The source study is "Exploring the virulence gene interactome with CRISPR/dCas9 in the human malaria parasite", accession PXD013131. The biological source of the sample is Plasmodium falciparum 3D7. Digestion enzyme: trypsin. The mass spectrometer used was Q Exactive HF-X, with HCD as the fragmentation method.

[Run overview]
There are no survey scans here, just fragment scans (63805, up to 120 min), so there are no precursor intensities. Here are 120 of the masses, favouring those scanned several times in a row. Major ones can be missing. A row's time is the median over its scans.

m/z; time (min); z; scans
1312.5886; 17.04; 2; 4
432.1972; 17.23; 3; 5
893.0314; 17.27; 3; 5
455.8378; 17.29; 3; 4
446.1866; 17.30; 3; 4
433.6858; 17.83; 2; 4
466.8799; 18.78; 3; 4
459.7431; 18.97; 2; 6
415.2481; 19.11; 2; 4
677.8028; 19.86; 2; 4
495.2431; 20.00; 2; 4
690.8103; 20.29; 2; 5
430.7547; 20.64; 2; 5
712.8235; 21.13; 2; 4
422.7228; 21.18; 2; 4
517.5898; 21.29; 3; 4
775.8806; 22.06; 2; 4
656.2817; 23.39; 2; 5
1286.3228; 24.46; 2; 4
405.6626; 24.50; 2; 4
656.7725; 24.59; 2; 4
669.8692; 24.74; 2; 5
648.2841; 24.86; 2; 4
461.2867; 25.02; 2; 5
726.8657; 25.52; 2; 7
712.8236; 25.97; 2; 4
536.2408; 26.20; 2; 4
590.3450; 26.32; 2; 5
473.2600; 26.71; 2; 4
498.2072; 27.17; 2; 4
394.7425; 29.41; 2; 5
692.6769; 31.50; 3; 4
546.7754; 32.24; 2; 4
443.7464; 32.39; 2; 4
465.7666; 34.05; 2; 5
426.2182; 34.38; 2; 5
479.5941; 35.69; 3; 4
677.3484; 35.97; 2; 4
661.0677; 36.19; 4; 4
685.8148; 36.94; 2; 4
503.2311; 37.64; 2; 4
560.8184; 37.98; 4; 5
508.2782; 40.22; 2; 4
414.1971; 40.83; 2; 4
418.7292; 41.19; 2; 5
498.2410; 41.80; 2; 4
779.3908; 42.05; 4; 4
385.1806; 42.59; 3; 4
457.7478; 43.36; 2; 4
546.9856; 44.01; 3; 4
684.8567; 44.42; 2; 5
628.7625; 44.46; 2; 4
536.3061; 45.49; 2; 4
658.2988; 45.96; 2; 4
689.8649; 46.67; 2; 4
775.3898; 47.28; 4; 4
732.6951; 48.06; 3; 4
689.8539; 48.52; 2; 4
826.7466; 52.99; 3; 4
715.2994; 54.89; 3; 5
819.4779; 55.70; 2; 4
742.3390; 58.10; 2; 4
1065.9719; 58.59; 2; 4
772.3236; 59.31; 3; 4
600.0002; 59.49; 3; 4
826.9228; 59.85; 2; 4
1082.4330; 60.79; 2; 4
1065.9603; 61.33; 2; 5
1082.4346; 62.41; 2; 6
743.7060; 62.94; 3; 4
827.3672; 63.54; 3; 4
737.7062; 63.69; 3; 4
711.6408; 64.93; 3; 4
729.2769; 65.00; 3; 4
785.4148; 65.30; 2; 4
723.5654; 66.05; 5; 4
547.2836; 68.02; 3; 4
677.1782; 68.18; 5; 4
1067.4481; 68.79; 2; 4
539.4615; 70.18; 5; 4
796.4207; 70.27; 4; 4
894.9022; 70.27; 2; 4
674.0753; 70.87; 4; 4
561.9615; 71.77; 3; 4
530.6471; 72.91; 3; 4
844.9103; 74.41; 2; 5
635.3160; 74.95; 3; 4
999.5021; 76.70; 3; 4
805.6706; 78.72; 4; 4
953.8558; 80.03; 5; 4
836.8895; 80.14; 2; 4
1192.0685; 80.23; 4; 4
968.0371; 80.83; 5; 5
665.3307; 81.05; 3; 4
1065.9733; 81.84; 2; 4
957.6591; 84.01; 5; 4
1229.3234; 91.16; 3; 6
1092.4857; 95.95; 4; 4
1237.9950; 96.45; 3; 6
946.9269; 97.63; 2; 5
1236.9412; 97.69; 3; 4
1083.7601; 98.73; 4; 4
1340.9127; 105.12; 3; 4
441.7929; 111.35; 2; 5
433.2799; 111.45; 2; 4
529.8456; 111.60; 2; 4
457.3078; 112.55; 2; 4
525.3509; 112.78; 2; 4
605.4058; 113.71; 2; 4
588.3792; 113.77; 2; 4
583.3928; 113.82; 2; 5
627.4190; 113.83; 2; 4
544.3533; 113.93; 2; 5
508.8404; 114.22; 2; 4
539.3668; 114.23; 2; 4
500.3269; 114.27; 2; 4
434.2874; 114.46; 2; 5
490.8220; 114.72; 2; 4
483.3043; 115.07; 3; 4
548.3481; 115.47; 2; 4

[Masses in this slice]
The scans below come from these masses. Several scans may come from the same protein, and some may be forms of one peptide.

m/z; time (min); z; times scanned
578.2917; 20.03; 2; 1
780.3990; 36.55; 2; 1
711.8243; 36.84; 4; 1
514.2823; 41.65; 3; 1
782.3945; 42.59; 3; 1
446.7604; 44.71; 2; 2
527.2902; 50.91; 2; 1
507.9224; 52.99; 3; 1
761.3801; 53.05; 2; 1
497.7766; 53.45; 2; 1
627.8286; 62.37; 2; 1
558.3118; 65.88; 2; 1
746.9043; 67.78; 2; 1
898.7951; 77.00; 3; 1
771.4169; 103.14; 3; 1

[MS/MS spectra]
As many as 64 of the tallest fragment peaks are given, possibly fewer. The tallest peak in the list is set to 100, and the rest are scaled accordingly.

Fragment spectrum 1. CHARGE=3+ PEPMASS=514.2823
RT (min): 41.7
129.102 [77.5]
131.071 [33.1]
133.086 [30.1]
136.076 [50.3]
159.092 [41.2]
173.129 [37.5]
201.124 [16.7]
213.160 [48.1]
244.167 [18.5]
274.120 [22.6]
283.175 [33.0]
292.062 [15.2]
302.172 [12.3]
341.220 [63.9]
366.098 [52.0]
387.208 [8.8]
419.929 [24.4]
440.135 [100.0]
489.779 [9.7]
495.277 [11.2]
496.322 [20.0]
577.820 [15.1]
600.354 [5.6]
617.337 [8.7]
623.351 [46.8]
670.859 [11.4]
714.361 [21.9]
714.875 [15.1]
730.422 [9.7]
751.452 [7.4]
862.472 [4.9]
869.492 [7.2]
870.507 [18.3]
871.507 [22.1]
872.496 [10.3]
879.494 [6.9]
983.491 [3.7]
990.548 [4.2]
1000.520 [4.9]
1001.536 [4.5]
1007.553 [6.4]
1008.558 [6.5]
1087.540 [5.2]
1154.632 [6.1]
Rank 1: LSWFQQKPGQPPK - 99%
Assigned peaks: 129.102 = y1-H2O, 341.220 = y3, 623.351 = y6, 159.092 = W immonium, 173.129 = a2, 283.175 = internal-KPG, 244.167 = y2, 201.124 = b2, 577.820 = y10^2, 670.859 = y11^2, 387.208 = b3, 751.452 = y7, 879.494 = y8, 1008.558 = y9 M+1, 1007.553 = y9, 1154.632 = y10, 862.472 = y8-NH3, 990.548 = y9-NH3

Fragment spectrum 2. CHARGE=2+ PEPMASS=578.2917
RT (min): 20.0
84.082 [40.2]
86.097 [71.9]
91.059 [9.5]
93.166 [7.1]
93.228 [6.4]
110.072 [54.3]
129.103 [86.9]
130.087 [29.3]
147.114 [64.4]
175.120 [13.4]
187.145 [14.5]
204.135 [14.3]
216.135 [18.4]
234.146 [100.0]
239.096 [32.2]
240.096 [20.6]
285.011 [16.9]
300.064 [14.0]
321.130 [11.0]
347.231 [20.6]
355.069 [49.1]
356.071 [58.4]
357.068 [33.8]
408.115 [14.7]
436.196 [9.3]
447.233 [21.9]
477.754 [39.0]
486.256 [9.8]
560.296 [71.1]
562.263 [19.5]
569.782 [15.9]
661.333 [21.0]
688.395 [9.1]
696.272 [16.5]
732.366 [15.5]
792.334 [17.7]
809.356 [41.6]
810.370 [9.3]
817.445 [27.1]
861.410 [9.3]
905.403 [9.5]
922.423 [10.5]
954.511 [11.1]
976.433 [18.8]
Rank 1: SNHENNLISK - 99%
Source protein: Exportin-7, putative (PF3D7_0910100, C0H530)
Assigned peaks: 234.146 = y2, 129.103 = y1-H2O, 86.097 = L/I immonium, 147.114 = y1, 110.072 = H immonium, 809.356 = b7, 84.082 = K-NH3 immonium, 477.754 = y8^2, 130.087 = y1-NH3, 817.445 = y7, 347.231 = y3, 216.135 = y2-H2O, 792.334 = b7-NH3, 696.272 = b6, 569.782 = prec-NH3^2, 954.511 = y8, 321.130 = b3-H2O, 905.403 = b8-NH3, 688.395 = y6

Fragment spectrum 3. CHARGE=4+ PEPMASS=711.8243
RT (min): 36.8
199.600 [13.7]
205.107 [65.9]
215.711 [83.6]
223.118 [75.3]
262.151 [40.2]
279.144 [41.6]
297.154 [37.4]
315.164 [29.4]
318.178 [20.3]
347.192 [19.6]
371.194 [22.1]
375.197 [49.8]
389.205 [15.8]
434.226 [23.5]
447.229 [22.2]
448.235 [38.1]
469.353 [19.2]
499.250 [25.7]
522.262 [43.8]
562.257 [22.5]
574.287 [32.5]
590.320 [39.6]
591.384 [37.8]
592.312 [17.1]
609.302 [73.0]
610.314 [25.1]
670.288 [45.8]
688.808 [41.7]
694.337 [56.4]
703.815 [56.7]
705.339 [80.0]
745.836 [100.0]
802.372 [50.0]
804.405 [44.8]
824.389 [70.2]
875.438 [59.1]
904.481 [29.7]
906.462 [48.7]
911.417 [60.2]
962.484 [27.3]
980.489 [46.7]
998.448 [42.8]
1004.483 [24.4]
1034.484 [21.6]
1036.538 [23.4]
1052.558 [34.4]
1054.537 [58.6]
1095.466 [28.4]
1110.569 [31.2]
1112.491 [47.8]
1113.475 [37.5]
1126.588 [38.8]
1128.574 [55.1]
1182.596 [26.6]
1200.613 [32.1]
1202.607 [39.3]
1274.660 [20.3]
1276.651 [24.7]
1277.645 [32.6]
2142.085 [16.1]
Rank 1: TDTHTNIHNINDNIENSSSQSFNNK - 99%
Source protein: Protein CAF40, putative (PF3D7_0507600, Q8I427)
Assigned peaks: 745.836 = b13^2, 609.302 = y5, 824.389 = y7, 911.417 = y8, 802.372 = b14^2, 375.197 = y3, 1112.491 = y10, 670.288 = b6, 522.262 = y4, 998.448 = y9, 688.808 = b12^2, 574.287 = b10^2, 1095.466 = y10-NH3

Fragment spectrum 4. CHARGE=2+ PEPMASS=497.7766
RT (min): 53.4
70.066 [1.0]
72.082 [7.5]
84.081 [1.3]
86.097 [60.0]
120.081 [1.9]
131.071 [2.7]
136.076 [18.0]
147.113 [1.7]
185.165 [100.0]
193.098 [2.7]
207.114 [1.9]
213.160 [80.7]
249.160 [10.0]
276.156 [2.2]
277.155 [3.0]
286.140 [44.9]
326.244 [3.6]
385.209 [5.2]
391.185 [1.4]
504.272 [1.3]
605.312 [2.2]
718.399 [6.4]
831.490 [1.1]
Rank 1: YLLTLDEK - 99%
Source protein: 40S ribosomal protein S9, putative (PF3D7_0520000, Q8I3R0)
Assigned peaks: 86.097 = L/I immonium, 136.076 = Y immonium, 249.160 = a2, 718.399 = y6, 277.155 = b2, 276.156 = y2, 605.312 = y5, 147.113 = y1, 391.185 = y3, 504.272 = y4, 84.081 = K-NH3 immonium, 831.490 = y7

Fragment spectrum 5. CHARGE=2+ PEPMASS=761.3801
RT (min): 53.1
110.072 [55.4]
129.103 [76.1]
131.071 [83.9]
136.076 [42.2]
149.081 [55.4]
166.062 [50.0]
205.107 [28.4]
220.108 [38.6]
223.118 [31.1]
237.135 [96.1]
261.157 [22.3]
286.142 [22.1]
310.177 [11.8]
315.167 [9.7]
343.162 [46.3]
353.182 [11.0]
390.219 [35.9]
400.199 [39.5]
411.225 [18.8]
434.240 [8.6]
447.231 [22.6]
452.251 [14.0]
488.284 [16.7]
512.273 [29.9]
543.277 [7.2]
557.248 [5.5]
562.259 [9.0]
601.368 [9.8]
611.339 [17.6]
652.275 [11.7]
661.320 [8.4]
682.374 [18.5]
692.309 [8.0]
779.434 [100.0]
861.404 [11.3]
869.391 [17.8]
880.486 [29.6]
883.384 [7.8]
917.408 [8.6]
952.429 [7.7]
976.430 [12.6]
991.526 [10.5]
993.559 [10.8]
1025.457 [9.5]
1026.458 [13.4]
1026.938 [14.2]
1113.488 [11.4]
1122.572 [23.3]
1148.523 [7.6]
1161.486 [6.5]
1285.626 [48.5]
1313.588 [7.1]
Rank 1: VHYMNEFLGGINK - 99%
Source protein: Exportin-7, putative (PF3D7_0910100, C0H530)
Assigned peaks: 237.135 = b2, 129.103 = y1-H2O, 110.072 = H immonium, 1285.626 = y11, 136.076 = Y immonium, 400.199 = b3, 1122.572 = y10, 261.157 = y2, 488.284 = y5, 991.526 = y9, 601.368 = y6, 1148.523 = b10

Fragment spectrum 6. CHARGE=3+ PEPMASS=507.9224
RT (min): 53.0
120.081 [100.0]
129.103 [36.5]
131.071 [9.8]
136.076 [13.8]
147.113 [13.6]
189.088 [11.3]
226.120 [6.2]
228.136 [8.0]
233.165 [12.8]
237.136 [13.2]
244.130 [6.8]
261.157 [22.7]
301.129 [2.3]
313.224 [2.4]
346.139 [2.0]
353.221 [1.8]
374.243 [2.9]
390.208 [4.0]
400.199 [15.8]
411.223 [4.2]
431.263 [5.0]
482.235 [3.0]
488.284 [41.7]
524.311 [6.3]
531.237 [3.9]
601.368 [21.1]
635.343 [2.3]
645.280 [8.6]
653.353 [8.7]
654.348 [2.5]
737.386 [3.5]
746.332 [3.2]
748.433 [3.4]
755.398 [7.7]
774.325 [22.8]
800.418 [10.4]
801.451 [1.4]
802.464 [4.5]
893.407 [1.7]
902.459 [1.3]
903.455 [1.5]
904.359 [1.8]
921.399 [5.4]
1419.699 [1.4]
Same neutral mass as scan 5, in a different charge state and at about the same time. Recurring here: that scan's b2, b3, y2, y5 and y6.
Rank 1: VHYMNEFLGGINK - 99%
Source protein: Exportin-7, putative (PF3D7_0910100, C0H530)
Assigned peaks: 120.081 = F immonium, 488.284 = y5, 129.103 = y1-H2O, 774.325 = b6, 261.157 = y2, 601.368 = y6, 400.199 = b3, 136.076 = Y immonium, 147.113 = y1, 237.136 = b2, 645.280 = b5, 228.136 = internal-IN, 244.130 = y2-NH3, 921.399 = b7, 431.263 = y4, 531.237 = b4, 748.433 = y7, 746.332 = a6, 374.243 = y3, 301.129 = internal-HY, 904.359 = b7-NH3
Likely interfering peptide: DTFELYTK (2+, m/z 508.75): 411.223 = y3, 524.311 = y4, 653.353 = y5, 800.418 = y6

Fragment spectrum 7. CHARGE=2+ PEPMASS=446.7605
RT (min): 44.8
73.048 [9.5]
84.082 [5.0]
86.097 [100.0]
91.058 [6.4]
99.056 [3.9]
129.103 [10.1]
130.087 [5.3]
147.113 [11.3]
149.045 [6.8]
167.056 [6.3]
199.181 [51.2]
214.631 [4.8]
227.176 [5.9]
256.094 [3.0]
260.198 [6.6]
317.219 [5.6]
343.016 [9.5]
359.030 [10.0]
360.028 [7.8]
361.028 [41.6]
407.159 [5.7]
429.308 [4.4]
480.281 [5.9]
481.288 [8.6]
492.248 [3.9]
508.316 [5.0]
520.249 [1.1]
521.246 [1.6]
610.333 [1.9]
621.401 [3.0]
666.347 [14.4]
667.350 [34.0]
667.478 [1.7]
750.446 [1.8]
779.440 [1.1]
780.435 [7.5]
Rank 1: LIGEYGLK - 99%
Source protein: 40S ribosomal protein S9, putative (PF3D7_0520000, Q8I3R0)
Assigned peaks: 86.097 = L/I immonium, 199.181 = a2, 666.347 = y6, 147.113 = y1, 129.103 = y1-H2O, 260.198 = y2, 480.281 = y4, 227.176 = b2, 407.159 = internal-GEYG, 317.219 = y3, 130.087 = y1-NH3, 84.082 = K-NH3 immonium, 779.440 = y7

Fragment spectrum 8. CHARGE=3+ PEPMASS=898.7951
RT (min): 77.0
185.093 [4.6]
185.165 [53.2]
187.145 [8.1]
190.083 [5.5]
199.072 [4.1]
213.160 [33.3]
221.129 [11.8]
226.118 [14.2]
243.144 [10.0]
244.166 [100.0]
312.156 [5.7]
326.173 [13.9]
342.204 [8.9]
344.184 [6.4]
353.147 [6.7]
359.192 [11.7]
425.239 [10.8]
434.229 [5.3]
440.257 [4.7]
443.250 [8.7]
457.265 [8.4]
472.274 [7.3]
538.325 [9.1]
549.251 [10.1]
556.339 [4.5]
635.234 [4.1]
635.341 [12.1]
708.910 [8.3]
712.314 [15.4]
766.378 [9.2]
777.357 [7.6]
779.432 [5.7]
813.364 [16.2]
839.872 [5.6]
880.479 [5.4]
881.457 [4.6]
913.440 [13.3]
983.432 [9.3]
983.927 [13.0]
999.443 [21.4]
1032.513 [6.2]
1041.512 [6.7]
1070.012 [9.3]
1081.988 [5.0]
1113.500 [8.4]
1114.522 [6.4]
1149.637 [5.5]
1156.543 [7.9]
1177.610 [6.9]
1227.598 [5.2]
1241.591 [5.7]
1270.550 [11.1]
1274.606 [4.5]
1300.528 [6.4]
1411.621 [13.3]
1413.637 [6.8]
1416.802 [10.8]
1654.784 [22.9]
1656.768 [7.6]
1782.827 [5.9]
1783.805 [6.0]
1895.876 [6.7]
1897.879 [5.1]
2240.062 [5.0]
Rank 1: LVETLLENKPSSLNDQFMYIDPK - 99%
Source protein: Sec1 family protein, putative (PF3D7_1034000, Q8IJ69)
Assigned peaks: 244.166 = y2, 185.165 = a2, 213.160 = b2, 1654.784 = y14, 326.173 = internal-IDP, 913.440 = y7, 635.341 = y5, 359.192 = y3, 425.239 = b4-H2O, 243.144 = internal-NK, 1070.012 = y18^2, 766.378 = y6, 538.325 = b5-H2O, 342.204 = b3, 443.250 = b4, 457.265 = internal-ETLL, 1156.543 = y9, 472.274 = y4, 1041.512 = y8, 344.184 = internal-ETL, 1241.591 = y21^2, 185.093 = internal-PS, 556.339 = b5

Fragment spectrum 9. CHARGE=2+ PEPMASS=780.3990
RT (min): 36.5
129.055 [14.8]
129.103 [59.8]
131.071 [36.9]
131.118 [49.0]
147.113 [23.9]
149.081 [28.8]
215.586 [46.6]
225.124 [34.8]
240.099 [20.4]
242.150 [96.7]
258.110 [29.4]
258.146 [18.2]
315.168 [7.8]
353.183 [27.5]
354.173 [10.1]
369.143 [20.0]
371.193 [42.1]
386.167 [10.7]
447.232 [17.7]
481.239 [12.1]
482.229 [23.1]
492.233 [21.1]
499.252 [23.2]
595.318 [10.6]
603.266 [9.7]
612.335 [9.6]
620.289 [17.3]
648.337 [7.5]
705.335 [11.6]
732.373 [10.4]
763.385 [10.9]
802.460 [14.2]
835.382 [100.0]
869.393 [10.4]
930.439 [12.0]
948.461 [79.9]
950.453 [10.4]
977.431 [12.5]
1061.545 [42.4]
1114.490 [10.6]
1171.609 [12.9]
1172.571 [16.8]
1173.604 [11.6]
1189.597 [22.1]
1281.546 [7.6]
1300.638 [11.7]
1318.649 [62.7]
Rank 1: IQEQLISQQSEEK - 99%
Source protein: Exportin-7, putative (PF3D7_0910100, C0H530)
Assigned peaks: 835.382 = y7, 242.150 = b2, 948.461 = y8, 1318.649 = y11, 129.103 = y1-H2O, 1061.545 = y9, 371.193 = b3, 225.124 = b2-NH3, 258.110 = internal-QE, 353.183 = b3-H2O, 147.113 = y1, 499.252 = b4, 482.229 = b4-NH3, 1189.597 = y10, 492.233 = y4, 240.099 = internal-QE-H2O, 258.146 = y2-H2O, 620.289 = y5, 1172.571 = y10-NH3, 1171.609 = y10-H2O, 481.239 = b4-H2O, 1300.638 = y11-H2O, 386.167 = internal-QEQ, 603.266 = y5-NH3, 612.335 = b5

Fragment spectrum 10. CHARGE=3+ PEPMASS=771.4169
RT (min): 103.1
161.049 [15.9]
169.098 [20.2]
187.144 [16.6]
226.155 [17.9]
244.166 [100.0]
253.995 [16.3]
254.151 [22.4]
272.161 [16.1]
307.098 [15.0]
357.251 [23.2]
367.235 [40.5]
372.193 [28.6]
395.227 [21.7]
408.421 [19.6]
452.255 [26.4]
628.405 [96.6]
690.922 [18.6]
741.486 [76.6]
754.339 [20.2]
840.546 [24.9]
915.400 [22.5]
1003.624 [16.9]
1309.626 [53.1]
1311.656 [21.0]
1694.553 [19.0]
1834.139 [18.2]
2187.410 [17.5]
Rank 1: QGLLGEN[Ammonia-loss]EEKLDYVLGLTLPK - 25%; or Q[Ammonia-loss]GLLGENEEKLDYVLGLTLPK - 10%
Source protein: 40S ribosomal protein S9, putative (PF3D7_0520000, Q8I3R0), if the peptide is right
Assigned peaks, taking the likeliest candidate: 244.166 = y2, 628.405 = y6, 741.486 = y7, 1309.626 = b12, 452.255 = b5-NH3, 840.546 = y8, 357.251 = y3, 254.151 = internal-GLT-H2O, 395.227 = b4-NH3, 226.155 = y2-H2O, 1003.624 = y9, 272.161 = internal-GLT

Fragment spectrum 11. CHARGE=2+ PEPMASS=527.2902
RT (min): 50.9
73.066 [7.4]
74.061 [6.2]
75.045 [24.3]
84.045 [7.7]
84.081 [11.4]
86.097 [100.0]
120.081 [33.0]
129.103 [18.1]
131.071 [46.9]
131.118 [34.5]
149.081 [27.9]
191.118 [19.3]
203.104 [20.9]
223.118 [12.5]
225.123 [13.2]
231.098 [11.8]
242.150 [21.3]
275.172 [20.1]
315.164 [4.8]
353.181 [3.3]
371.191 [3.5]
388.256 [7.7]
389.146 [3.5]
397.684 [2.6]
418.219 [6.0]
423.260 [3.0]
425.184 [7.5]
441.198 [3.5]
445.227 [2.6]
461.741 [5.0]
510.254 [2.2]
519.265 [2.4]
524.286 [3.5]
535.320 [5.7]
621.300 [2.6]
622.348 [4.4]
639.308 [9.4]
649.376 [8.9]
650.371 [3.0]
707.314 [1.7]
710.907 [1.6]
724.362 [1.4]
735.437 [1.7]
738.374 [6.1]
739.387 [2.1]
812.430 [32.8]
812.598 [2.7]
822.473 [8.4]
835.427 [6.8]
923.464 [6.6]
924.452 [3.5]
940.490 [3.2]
Rank 1: LQYNFIGAK - 99%
Source protein: Exportin-7, putative (PF3D7_0910100, C0H530)
Assigned peaks: 86.097 = L/I immonium, 120.081 = F immonium, 812.430 = y7, 242.150 = b2, 275.172 = y3, 129.103 = y1-H2O, 225.123 = b2-NH3, 84.081 = K-NH3 immonium, 388.256 = y4, 84.045 = Q-NH3 immonium, 425.184 = internal-YNF, 923.464 = y8-NH3, 535.320 = y5, 940.490 = y8

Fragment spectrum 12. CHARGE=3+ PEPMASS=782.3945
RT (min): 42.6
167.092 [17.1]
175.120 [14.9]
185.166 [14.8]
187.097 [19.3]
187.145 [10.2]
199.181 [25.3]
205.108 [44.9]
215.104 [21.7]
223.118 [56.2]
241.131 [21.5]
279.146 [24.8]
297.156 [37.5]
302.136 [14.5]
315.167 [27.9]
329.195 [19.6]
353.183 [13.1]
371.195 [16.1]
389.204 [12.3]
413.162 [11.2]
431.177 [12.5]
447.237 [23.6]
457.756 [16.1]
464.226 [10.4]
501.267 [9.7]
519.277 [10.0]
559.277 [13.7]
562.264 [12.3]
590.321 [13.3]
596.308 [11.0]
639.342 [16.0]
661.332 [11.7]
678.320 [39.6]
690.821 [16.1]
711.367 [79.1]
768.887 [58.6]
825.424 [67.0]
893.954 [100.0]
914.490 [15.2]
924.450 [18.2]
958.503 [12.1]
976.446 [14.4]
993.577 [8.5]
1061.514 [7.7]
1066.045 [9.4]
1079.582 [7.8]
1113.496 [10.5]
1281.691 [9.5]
Rank 1: VDSEKHIDFATTSPFGGARPGR - 99%
Source protein: 40S ribosomal protein S9, putative (PF3D7_0520000, Q8I3R0)
Assigned peaks: 893.954 = y17^2, 711.367 = y14^2, 825.424 = y16^2, 768.887 = y15^2, 678.320 = b6-H2O, 215.104 = b2, 329.195 = y3, 924.450 = b8, 457.756 = y9^2, 914.490 = y9, 175.120 = y1, 302.136 = b3, 559.277 = b5, 431.177 = b4, 413.162 = b4-H2O, 501.267 = y10^2, 1066.045 = y20^2

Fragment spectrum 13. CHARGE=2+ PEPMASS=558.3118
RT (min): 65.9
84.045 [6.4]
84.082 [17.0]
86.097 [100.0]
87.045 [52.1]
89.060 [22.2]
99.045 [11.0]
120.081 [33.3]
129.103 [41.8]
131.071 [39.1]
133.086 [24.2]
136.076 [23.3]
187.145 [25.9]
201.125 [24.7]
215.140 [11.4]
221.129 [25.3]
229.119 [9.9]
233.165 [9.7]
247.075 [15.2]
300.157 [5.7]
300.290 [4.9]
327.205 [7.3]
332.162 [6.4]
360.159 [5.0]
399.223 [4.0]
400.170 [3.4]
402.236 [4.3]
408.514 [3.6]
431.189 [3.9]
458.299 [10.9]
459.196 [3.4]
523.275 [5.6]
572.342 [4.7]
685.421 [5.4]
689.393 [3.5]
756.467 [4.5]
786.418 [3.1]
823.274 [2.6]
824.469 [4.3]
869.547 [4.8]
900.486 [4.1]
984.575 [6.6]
Rank 1: MDLALNPTKL - 99%
Source protein: MSP7-like protein (PF3D7_1334500, Q8IDY3)
Assigned peaks: 86.097 = L/I immonium, 84.082 = K-NH3 immonium, 247.075 = b2, 458.299 = y4, 327.205 = internal-PTK, 984.575 = y9, 332.162 = a3, 300.157 = internal-DLA, 685.421 = y6, 360.159 = b3, 869.547 = y8, 572.342 = y5, 756.467 = y7

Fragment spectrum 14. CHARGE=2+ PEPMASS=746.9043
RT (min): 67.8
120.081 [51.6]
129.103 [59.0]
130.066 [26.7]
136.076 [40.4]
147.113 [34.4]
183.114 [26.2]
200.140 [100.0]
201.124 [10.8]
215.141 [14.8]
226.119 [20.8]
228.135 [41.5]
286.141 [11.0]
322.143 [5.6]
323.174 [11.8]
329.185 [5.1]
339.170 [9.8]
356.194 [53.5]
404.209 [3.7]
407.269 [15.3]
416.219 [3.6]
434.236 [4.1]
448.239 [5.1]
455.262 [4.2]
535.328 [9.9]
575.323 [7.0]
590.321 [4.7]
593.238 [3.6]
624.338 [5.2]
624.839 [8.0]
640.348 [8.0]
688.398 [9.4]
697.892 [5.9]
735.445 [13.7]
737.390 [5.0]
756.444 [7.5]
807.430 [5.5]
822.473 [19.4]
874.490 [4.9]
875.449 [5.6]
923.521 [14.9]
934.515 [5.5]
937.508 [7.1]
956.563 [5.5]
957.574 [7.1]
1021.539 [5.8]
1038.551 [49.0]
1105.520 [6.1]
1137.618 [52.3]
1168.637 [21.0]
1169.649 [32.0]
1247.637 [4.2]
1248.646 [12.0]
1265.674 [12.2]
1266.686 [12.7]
Rank 1: NLQVDTSSIQFIK - 99%
Source protein: Sec1 family protein, putative (PF3D7_1034000, Q8IJ69)
Assigned peaks: 200.140 = a2, 129.103 = y1-H2O, 356.194 = b3, 1137.618 = y10, 120.081 = F immonium, 1038.551 = y9, 228.135 = b2, 147.113 = y1, 183.114 = internal-SI-H2O, 822.473 = y7, 407.269 = y3, 923.521 = y8, 735.445 = y6, 1266.686 = y11 M+1, 1265.674 = y11, 1248.646 = y11-NH3, 201.124 = internal-SI, 535.328 = y4, 339.170 = b3-NH3, 624.338 = y11-H2O^2, 329.185 = internal-SIQ, 455.262 = b4

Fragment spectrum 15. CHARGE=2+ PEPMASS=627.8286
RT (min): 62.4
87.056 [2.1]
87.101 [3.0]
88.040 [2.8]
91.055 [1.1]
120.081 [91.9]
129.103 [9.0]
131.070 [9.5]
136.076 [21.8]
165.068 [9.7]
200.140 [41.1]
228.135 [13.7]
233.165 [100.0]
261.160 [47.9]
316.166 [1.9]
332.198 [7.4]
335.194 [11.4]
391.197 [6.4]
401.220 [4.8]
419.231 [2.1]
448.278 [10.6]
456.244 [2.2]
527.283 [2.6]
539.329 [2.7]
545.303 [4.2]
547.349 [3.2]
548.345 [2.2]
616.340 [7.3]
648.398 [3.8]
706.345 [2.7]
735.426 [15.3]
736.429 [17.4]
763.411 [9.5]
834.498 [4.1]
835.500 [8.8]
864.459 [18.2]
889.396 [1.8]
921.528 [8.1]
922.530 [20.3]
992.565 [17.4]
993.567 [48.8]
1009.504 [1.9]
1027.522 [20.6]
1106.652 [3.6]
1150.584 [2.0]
Rank 1: NLYTFAQEIR - 99%
Source protein: Exportin-7, putative (PF3D7_0910100, C0H530)
Assigned peaks: 120.081 = F immonium, 200.140 = a2, 136.076 = Y immonium, 1027.522 = y8, 864.459 = y7, 228.135 = b2, 763.411 = y6, 616.340 = y5, 391.197 = b3, 545.303 = y4, 87.056 = a1, 1009.504 = y8-H2O

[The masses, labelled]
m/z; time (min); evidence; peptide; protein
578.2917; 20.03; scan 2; SNHENNLISK; Exportin-7, putative (C0H530)
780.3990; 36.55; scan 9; IQEQLISQQSEEK; Exportin-7, putative (C0H530)
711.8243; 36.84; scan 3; TDTHTNIHNINDNIENSSSQSFNNK; Protein CAF40, putative (Q8I427)
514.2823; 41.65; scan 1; LSWFQQKPGQPPK; -
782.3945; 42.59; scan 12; VDSEKHIDFATTSPFGGARPGR; 40S ribosomal protein S9, putative (Q8I3R0)
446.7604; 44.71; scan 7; LIGEYGLK; 40S ribosomal protein S9, putative (Q8I3R0)
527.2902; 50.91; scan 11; LQYNFIGAK; Exportin-7, putative (C0H530)
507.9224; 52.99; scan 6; VHYMNEFLGGINK; Exportin-7, putative (C0H530)
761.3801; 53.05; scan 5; VHYMNEFLGGINK; Exportin-7, putative (C0H530)
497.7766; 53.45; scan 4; YLLTLDEK; 40S ribosomal protein S9, putative (Q8I3R0)
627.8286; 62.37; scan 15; NLYTFAQEIR; Exportin-7, putative (C0H530)
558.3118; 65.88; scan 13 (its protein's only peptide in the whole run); MDLALNPTKL; MSP7-like protein (Q8IDY3) (rests on one peptide)
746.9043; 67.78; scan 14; NLQVDTSSIQFIK; Sec1 family protein, putative (Q8IJ69)
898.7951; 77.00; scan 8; LVETLLENKPSSLNDQFMYIDPK; Sec1 family protein, putative (Q8IJ69)
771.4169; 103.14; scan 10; QGLLGEN[Ammonia-loss]EEKLDYVLGLTLPK (only a guess); 40S ribosomal protein S9, putative (Q8I3R0), if the peptide is right

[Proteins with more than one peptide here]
- Scans 2, 5, 6, 9, 11 and 15: 5 peptides of Exportin-7, putative (PF3D7_0910100, C0H530). These scans cover residues 306-318, 500-508, 518-527, 1143-1155 and 1185-1194 of its 1198 residues.
- Scans 4, 7 and 12: 3 peptides of 40S ribosomal protein S9, putative (PF3D7_0520000, Q8I3R0). These scans cover residues 30-37, 58-65 and 150-171 of its 189 residues. Scan 10 may belong here too.
- Scans 8 and 14: 2 peptides of Sec1 family protein, putative (PF3D7_1034000, Q8IJ69). These scans cover residues 489-501 and 568-590 of its 663 residues.